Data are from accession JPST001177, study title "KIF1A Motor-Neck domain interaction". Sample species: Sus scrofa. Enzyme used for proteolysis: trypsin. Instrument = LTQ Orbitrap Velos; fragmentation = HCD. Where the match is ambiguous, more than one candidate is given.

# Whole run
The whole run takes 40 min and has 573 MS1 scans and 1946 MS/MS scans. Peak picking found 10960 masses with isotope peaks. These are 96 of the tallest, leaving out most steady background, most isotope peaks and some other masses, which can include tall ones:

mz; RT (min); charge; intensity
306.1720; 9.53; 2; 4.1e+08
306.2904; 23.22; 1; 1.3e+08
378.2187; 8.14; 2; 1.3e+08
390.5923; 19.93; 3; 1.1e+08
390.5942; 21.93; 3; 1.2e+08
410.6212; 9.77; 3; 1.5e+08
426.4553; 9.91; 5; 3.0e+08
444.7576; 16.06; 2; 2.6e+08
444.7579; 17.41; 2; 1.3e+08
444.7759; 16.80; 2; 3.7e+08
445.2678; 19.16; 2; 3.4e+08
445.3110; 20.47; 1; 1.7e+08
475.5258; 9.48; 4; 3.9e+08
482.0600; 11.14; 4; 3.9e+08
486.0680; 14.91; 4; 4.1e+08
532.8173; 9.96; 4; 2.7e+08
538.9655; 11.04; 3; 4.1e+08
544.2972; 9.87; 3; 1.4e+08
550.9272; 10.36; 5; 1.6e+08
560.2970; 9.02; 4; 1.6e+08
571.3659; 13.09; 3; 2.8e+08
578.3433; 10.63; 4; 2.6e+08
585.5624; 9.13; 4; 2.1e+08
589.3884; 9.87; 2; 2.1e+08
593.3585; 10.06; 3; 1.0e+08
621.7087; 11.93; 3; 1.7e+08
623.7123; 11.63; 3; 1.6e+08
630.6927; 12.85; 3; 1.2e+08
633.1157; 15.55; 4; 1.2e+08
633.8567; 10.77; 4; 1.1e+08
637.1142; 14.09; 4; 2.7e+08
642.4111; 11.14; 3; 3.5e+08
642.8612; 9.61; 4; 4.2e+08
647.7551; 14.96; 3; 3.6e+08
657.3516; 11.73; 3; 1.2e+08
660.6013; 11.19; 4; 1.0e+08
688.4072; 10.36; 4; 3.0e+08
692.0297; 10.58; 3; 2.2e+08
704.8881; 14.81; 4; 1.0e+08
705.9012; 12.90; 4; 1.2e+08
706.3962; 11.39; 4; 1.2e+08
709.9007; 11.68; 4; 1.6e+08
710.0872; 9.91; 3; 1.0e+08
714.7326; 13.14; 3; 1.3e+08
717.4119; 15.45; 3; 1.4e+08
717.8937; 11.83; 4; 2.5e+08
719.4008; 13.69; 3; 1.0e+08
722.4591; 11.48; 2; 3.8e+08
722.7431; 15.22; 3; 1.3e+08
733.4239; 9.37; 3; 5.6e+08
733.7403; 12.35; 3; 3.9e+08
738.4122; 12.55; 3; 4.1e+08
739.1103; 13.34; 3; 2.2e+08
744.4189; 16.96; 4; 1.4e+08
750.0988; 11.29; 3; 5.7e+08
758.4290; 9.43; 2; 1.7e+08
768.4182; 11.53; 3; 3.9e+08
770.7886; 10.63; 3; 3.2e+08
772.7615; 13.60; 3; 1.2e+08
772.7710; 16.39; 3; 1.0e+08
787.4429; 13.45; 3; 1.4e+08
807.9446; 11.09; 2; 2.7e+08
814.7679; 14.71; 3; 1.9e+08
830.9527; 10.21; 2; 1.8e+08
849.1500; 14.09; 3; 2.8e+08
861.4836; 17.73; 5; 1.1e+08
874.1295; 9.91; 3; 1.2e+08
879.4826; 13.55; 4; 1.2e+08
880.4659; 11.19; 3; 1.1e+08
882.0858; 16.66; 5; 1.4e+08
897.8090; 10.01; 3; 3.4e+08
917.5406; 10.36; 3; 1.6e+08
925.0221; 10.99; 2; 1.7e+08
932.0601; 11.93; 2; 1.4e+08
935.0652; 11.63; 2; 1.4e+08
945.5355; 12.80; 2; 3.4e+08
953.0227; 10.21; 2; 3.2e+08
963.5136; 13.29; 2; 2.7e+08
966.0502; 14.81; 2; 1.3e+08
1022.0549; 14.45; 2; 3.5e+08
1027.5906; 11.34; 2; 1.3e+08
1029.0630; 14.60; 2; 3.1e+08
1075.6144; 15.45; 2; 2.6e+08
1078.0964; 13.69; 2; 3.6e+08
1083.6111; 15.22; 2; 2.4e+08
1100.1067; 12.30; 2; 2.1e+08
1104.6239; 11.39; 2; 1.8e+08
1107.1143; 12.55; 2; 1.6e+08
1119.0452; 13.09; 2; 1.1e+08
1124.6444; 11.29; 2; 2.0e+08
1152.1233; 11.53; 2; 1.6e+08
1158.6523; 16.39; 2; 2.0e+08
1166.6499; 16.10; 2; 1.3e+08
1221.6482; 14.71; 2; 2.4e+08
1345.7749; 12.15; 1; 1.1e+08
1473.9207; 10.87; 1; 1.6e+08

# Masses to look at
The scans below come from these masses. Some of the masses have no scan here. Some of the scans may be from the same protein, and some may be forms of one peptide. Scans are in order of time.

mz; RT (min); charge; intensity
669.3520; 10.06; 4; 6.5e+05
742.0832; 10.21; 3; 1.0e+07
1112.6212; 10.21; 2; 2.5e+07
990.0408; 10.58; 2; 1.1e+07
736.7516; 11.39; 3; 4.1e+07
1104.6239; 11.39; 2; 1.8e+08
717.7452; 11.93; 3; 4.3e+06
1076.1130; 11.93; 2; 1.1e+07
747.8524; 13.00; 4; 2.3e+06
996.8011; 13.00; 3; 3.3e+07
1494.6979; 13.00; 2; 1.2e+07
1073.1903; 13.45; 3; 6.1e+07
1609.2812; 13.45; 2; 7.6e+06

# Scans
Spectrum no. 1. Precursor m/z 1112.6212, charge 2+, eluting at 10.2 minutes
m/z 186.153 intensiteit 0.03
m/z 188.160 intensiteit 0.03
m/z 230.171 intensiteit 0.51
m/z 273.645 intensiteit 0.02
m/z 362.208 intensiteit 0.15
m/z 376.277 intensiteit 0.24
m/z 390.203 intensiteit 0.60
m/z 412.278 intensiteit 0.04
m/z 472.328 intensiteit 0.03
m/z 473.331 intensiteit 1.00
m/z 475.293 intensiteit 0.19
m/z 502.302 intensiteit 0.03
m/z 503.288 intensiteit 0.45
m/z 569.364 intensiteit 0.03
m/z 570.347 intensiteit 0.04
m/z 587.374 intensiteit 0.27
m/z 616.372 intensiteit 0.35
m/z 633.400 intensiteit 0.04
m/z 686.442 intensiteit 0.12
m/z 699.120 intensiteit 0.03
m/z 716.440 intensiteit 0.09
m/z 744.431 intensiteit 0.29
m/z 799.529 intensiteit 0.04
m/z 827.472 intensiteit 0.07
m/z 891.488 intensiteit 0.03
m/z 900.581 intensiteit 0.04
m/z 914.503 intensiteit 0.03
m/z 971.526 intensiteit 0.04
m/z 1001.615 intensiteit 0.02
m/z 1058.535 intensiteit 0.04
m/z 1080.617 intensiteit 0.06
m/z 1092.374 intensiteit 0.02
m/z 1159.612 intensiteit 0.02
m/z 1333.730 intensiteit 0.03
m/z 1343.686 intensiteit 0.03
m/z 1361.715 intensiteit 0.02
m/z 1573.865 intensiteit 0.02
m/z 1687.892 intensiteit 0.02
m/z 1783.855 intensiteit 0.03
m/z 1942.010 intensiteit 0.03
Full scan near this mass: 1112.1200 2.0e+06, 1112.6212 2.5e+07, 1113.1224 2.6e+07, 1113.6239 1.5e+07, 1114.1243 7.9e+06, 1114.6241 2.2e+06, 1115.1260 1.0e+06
Fragment matches:
y2 473.331
b1 390.203
whole tag 230.171
b2 503.288
b3 616.372
b4 744.431
y3 587.374
y1 376.277
a2 475.293
a1 362.208
y4 686.442
a4 716.440
b5-CH4SO 827.472
prec-CH4SO^2+ 1080.617
y6 900.581
b7-CH4SO 971.526
y3-NH3 570.347
y5 799.529
b6-CH4SO 914.503
y3-H2O 569.364
y7 1001.615
b14-CH4SO 1687.892
Proposed peptide: (tmt)-C(cam)IIQM(ox)SGSTTTIVNPK(tmt)
Probability correct: 0.99
Source protein: plus-end-directed kinesin ATPase (KIF1A, A0A8D0VXA3)

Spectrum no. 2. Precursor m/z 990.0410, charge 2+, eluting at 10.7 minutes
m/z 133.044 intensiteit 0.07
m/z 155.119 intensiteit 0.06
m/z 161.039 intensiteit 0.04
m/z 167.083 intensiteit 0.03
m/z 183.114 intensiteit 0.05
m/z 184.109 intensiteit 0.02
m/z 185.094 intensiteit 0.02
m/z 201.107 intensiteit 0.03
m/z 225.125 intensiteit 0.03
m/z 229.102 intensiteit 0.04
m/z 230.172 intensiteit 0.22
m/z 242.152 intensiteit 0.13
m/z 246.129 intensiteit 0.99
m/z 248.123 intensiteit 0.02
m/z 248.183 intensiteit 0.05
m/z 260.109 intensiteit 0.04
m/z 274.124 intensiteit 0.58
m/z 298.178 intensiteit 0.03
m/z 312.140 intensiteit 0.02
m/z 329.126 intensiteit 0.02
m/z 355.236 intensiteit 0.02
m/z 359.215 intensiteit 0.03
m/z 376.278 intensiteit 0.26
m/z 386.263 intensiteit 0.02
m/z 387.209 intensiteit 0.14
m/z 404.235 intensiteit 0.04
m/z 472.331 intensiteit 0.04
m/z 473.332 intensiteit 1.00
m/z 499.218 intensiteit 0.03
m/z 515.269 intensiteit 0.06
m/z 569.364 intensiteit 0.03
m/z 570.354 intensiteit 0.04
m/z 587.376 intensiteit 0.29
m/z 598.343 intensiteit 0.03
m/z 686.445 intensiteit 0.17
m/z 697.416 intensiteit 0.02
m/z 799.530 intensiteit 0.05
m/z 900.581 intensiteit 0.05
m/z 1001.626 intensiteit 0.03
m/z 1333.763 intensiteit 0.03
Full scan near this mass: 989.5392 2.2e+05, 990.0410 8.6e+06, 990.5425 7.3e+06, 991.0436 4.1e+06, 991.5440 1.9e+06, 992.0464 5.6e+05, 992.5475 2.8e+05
Compared with scan 1, this peptide measures about 245.16 Da lighter. Shared peaks include scan 1's y1, y2, y3, y4, y5, y6 and y7.
Fragment matches:
y2 473.332
a2 246.129
b2 274.124
y3 587.376
y1 376.278
whole tag 230.172
y4 686.445
b3 387.209
int(IQ) 242.152
a1 133.044
b4 515.269
y5 799.530
y6 900.581
int(QM) 260.109
y3-NH3 570.354
a3 359.215
y3-H2O 569.364
y7 1001.626
y11 1333.763
int(IIQ) 355.236
Proposed peptide: C(cam)IIQMSGSTTTIVNPK(tmt)
Probability correct: 0.99
Source protein: plus-end-directed kinesin ATPase (KIF1A, A0A8D0VXA3)

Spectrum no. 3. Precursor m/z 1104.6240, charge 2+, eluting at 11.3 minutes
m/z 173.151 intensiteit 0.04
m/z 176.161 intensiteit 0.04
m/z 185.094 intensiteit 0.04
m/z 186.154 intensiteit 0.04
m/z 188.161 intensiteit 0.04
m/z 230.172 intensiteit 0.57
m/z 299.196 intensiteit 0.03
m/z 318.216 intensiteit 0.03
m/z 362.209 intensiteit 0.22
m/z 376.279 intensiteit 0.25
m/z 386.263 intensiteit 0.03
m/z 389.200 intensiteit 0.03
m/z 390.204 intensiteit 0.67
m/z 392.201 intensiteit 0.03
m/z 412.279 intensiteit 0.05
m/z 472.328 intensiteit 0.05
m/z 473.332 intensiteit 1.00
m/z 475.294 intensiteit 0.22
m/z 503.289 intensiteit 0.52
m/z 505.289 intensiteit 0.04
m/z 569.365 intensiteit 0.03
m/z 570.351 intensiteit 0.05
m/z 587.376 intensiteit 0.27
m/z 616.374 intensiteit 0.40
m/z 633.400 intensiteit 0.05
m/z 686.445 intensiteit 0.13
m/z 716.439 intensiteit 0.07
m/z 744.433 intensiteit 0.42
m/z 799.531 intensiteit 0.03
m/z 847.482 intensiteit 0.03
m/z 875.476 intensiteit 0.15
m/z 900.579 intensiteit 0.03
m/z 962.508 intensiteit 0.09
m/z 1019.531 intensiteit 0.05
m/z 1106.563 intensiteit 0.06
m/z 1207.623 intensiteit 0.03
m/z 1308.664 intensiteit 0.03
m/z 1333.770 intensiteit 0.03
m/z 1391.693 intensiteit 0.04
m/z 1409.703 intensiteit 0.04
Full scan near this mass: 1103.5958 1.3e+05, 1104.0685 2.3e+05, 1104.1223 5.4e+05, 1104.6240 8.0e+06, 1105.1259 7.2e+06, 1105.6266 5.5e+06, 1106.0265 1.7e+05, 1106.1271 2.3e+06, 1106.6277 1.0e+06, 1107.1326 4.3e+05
Relative to scan 2, this peptide measures about 229.17 Da heavier. Recurring here: scan 2's y1, y2, y3, y4, y5, y6 and y11. Shifted by that mass: scan 2's b2 to 503.289, b3 to 616.374, b4 to 744.433.
Fragment matches:
y2 473.332
b1 390.204
whole tag 230.172
b2 503.289
b4 744.433
b3 616.374
y3 587.376
y1 376.279
a2 475.294
a1 362.209
b5 875.476
y4 686.445
b6 962.508
a4 716.439
b8 1106.563
b7 1019.531
y3-NH3 570.351
b11 1409.703
b11-H2O 1391.693
y3-H2O 569.365
y5 799.531
b10 1308.664
y11 1333.770
y6 900.579
a5 847.482
Proposed peptide: (tmt)-C(cam)IIQMSGSTTTIVNPK(tmt)
Probability correct: 0.99
Source protein: plus-end-directed kinesin ATPase (KIF1A, A0A8D0VXA3)

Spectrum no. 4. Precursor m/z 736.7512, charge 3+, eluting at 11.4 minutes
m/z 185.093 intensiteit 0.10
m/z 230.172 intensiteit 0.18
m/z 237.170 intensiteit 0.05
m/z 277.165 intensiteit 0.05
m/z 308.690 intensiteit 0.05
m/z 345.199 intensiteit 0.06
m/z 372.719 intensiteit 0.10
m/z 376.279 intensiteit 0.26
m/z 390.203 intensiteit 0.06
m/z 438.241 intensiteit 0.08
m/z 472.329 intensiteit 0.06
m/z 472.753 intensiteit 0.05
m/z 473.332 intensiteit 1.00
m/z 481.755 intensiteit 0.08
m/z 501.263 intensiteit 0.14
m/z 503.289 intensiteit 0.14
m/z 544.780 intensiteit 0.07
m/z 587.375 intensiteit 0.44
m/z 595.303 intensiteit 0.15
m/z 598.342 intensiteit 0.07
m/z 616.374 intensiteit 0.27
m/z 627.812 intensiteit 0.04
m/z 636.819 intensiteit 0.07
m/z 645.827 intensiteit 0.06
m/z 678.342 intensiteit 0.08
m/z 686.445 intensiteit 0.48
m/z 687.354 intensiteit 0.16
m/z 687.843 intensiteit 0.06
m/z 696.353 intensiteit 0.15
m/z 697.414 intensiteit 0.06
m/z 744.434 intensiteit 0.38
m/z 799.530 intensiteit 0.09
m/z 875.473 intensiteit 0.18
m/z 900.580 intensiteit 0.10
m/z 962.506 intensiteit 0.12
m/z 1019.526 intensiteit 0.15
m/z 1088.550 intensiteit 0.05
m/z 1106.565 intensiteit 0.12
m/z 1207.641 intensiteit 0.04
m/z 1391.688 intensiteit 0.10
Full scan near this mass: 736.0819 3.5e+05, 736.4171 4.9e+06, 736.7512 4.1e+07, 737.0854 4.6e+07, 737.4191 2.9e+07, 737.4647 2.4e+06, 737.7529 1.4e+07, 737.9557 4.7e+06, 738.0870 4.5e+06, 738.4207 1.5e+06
Same neutral mass as scan 3, in a different charge state and at about the same time. Recurring here: scan 3's b7, b8, y1, y2, y3, y4, y5 and y6.
Fragment matches:
y2 473.332
y4 686.445
y3 587.375
b4 744.434
b3 616.374
y1 376.279
b5 875.473
whole tag 230.172
b7 1019.526
b2 503.289
b6 962.506
b8 1106.565
b11-H2O 1391.688
y6 900.580
y5 799.530
b1 390.203
y2^2+ 237.170
b8-H2O 1088.550
Proposed peptide: (tmt)-C(cam)IIQMSGSTTTIVNPK(tmt)
Probability correct: 0.99
Source protein: plus-end-directed kinesin ATPase (KIF1A, A0A8D0VXA3)

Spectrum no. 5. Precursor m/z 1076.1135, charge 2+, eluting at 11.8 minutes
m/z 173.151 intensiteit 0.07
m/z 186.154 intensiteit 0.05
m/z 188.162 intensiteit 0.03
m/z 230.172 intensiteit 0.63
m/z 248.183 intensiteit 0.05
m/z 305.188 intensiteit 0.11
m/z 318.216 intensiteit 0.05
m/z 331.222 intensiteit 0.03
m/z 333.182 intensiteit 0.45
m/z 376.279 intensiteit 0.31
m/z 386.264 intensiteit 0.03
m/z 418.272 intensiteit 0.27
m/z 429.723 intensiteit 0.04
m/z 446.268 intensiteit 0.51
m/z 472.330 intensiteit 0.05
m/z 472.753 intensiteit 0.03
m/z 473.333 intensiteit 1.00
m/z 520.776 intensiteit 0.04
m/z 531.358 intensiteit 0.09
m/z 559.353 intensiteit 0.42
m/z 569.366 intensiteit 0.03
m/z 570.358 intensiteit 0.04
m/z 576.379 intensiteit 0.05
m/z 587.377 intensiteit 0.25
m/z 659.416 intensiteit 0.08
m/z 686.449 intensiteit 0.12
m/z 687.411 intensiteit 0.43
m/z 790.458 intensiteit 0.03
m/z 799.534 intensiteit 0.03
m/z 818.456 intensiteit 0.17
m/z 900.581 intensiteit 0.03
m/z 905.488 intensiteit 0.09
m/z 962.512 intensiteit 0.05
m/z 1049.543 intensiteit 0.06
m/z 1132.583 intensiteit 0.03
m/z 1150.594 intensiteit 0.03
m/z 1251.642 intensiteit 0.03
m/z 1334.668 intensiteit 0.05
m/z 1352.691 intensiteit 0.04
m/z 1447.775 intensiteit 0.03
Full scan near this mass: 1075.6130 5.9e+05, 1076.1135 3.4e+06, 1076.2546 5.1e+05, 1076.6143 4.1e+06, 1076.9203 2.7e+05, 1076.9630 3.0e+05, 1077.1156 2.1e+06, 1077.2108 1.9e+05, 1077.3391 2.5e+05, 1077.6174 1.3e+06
Against scan 4, the neutral mass is about 57.02 Da lighter. Recurring here: scan 4's y1, y2, y3, y4, y5 and y6. Shifted by that mass: that scan's b1 to 333.182, b2 to 446.268, b3 to 559.353, b4 to 687.411, b5 to 818.456.
Fragment matches:
y2 473.333
whole tag 230.172
b2 446.268
b1 333.182
b4 687.411
b3 559.353
y1 376.279
a2 418.272
y3 587.377
b5 818.456
y4 686.449
a1 305.188
b6 905.488
a3 531.358
a4 659.416
b8 1049.543
b7 962.512
b11-H2O 1334.668
b11 1352.691
b9 1150.594
y5 799.534
b9-H2O 1132.583
b12-H2O 1447.775
a5 790.458
y3-H2O 569.366
y6 900.581
b10 1251.642
Proposed peptide: (tmt)-CIIQMSGSTTTIVNPK(tmt)
Probability correct: 0.99
Source protein: plus-end-directed kinesin ATPase (KIF1A, A0A8D0VXA3)

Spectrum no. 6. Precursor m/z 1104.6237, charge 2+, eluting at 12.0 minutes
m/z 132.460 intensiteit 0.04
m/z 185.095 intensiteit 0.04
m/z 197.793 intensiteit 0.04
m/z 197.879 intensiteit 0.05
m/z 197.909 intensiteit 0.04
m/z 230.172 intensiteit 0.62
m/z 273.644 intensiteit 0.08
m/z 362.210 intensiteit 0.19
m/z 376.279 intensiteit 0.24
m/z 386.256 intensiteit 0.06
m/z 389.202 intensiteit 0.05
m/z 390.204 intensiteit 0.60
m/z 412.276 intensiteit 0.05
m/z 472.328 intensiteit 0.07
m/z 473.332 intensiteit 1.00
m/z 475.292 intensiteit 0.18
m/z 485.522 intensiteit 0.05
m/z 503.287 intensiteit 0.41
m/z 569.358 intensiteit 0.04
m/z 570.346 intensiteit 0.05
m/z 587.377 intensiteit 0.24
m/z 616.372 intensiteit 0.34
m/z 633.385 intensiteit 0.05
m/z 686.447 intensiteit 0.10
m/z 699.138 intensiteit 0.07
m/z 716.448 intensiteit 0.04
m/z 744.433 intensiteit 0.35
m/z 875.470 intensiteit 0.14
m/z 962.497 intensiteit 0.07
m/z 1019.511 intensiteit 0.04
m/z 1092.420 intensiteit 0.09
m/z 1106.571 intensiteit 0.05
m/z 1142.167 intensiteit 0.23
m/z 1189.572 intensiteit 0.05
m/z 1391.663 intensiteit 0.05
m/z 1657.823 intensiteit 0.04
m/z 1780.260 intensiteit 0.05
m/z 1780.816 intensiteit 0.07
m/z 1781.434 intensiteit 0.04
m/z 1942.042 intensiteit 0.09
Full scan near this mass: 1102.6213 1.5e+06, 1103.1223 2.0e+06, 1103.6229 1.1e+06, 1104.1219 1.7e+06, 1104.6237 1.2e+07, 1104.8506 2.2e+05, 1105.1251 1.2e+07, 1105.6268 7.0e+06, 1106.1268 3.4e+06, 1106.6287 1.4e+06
The same precursor as scan 3. The peaks in common include scan 3's b4, b5, b6, b8, y1, y2, y3 and y4.
Fragment matches:
y2 473.332
whole tag 230.172
b1 390.204
b2 503.287
b4 744.433
b3 616.372
y3 587.377
y1 376.279
a1 362.210
a2 475.292
b5 875.470
y4 686.447
b6 962.497
y3-NH3 570.346
b8 1106.571
Proposed peptide: (tmt)-C(cam)IIQMSGSTTTIVNPK(tmt)
Probability correct: 0.99
Source protein: plus-end-directed kinesin ATPase (KIF1A, A0A8D0VXA3)

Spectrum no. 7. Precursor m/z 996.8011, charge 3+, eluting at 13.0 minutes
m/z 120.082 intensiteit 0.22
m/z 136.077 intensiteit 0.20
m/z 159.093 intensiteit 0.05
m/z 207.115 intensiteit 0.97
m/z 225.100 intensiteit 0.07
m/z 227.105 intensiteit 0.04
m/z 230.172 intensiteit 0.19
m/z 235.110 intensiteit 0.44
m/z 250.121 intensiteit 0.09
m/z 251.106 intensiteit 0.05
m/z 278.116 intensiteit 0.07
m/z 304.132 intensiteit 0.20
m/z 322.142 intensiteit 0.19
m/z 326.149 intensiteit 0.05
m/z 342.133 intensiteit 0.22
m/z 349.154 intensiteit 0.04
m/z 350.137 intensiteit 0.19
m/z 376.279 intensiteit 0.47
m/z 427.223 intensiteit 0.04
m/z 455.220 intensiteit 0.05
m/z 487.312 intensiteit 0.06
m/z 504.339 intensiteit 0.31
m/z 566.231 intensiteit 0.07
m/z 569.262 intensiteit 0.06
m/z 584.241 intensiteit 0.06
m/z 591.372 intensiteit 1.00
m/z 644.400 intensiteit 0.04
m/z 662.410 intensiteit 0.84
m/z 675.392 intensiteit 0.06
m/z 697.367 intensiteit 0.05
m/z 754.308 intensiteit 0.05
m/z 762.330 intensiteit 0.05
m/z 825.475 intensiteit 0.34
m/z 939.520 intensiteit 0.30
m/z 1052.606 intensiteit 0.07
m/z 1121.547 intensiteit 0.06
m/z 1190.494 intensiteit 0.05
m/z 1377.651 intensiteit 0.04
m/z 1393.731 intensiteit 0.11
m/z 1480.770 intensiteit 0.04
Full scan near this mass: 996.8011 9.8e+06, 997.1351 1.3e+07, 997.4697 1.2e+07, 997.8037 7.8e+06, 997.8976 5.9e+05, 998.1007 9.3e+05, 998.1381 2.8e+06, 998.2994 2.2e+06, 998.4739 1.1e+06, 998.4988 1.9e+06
Fragment matches:
y3 591.372
a2 207.115
y4 662.410
y1 376.279
b2 235.110
y5 825.475
y2 504.339
y6 939.520
int(PED) 342.133
immonium F 120.082
b3-H2O 304.132
immonium Y 136.077
int(SFD) 350.137
b3 322.142
whole tag 230.172
y10 1393.731
int(NY-CO) 250.121
int(NY) 278.116
y7 1052.606
b5-H2O 566.231
int(SH) 225.100
y2-NH3 487.312
b5 584.241
y17^2+ 1121.547
int(PEDIN) 569.262
y10^2+ 697.367
immonium W 159.093
int(YS) 251.106
int(SHT) 326.149
int(PEDI) 455.220
y11 1480.770
y21^2+ 1377.651
y4-H2O 644.400
int(PE) 227.105
int(NYA) 349.154
Proposed peptide: SFSFDYSYWSHTSPEDINYASQK(tmt)
Probability correct: 0.99
Source protein: plus-end-directed kinesin ATPase (KIF1A, A0A8D0VXA3)

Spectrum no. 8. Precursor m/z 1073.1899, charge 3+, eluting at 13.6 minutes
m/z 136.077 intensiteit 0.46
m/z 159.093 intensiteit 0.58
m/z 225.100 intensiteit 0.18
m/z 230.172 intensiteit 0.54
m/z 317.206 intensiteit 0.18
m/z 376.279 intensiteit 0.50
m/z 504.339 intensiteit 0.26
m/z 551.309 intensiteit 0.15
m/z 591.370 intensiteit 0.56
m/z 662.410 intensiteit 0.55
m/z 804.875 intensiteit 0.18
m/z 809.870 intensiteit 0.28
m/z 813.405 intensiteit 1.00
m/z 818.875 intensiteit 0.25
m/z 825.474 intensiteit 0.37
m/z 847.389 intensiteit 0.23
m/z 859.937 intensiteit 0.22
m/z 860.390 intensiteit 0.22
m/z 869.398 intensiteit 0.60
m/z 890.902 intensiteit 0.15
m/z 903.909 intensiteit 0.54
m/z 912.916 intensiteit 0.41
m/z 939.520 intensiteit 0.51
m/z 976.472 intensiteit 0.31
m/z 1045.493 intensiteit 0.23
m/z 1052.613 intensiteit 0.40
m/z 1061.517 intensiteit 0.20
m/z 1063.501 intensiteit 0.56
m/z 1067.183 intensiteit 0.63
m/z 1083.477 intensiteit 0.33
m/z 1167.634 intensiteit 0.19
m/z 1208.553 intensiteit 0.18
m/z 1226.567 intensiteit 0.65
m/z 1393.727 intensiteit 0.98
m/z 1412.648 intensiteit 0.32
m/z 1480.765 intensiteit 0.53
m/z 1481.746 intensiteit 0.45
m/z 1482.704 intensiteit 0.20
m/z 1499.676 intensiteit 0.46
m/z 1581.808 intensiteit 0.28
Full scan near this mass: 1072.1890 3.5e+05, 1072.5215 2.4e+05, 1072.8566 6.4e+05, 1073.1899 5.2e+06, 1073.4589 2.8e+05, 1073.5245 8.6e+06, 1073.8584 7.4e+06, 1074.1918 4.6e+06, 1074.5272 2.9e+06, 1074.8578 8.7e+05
Against scan 7, this peptide measures about 229.17 Da heavier. The peaks in common include that scan's y2, y3, y4, y5, y6, y7, y10 and y11. Shifted by that mass: that scan's b3 to 551.309, b5 to 813.405.
Fragment matches:
b5 813.405
y10 1393.727
b8 1226.567
prec-H2O^3+ 1067.183
b12^2+ 869.398
immonium W 159.093
b7 1063.501
y3 591.370
y4 662.410
whole tag 230.172
b13-H2O^2+ 903.909
y11 1480.765
y6 939.520
y1 376.279
b10 1499.676
immonium Y 136.077
b13^2+ 912.916
y7 1052.613
y5 825.474
b16^2+ 1083.477
b9 1412.648
b6 976.472
y12 1581.808
b11-H2O^2+ 809.870
y2 504.339
b11^2+ 818.875
b7-H2O 1045.493
y13^2+ 859.937
b12-H2O^2+ 860.390
y8 1167.634
b8-H2O 1208.553
int(SH) 225.100
b1 317.206
b3 551.309
Proposed peptide: (tmt)-SFSFDYSYWSHTSPEDINYASQK(tmt)
Probability correct: 0.99
Source protein: plus-end-directed kinesin ATPase (KIF1A, A0A8D0VXA3)

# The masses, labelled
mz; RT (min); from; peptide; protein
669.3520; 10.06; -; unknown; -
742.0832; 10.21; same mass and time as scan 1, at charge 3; (tmt)-C(cam)IIQM(ox)SGSTTTIVNPK(tmt); KIF1A
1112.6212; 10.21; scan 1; (tmt)-C(cam)IIQM(ox)SGSTTTIVNPK(tmt); KIF1A
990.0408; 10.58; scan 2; C(cam)IIQMSGSTTTIVNPK(tmt); KIF1A
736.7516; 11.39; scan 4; (tmt)-C(cam)IIQMSGSTTTIVNPK(tmt); KIF1A
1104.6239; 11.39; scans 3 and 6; (tmt)-C(cam)IIQMSGSTTTIVNPK(tmt); KIF1A
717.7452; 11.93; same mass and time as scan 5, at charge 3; (tmt)-CIIQMSGSTTTIVNPK(tmt); KIF1A
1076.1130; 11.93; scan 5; (tmt)-CIIQMSGSTTTIVNPK(tmt); KIF1A
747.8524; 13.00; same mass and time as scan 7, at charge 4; SFSFDYSYWSHTSPEDINYASQK(tmt); KIF1A
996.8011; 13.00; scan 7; SFSFDYSYWSHTSPEDINYASQK(tmt); KIF1A
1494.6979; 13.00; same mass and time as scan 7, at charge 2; SFSFDYSYWSHTSPEDINYASQK(tmt); KIF1A
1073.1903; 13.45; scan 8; (tmt)-SFSFDYSYWSHTSPEDINYASQK(tmt); KIF1A
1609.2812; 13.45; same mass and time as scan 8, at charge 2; (tmt)-SFSFDYSYWSHTSPEDINYASQK(tmt); KIF1A

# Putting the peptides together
- Scans 1, 2, 3, 4, 5, 6, 7 and 8: 2 peptides of plus-end-directed kinesin ATPase (KIF1A, A0A8D0VXA3). These scans cover residues 26-41 and 49-71 of its 1823 residues.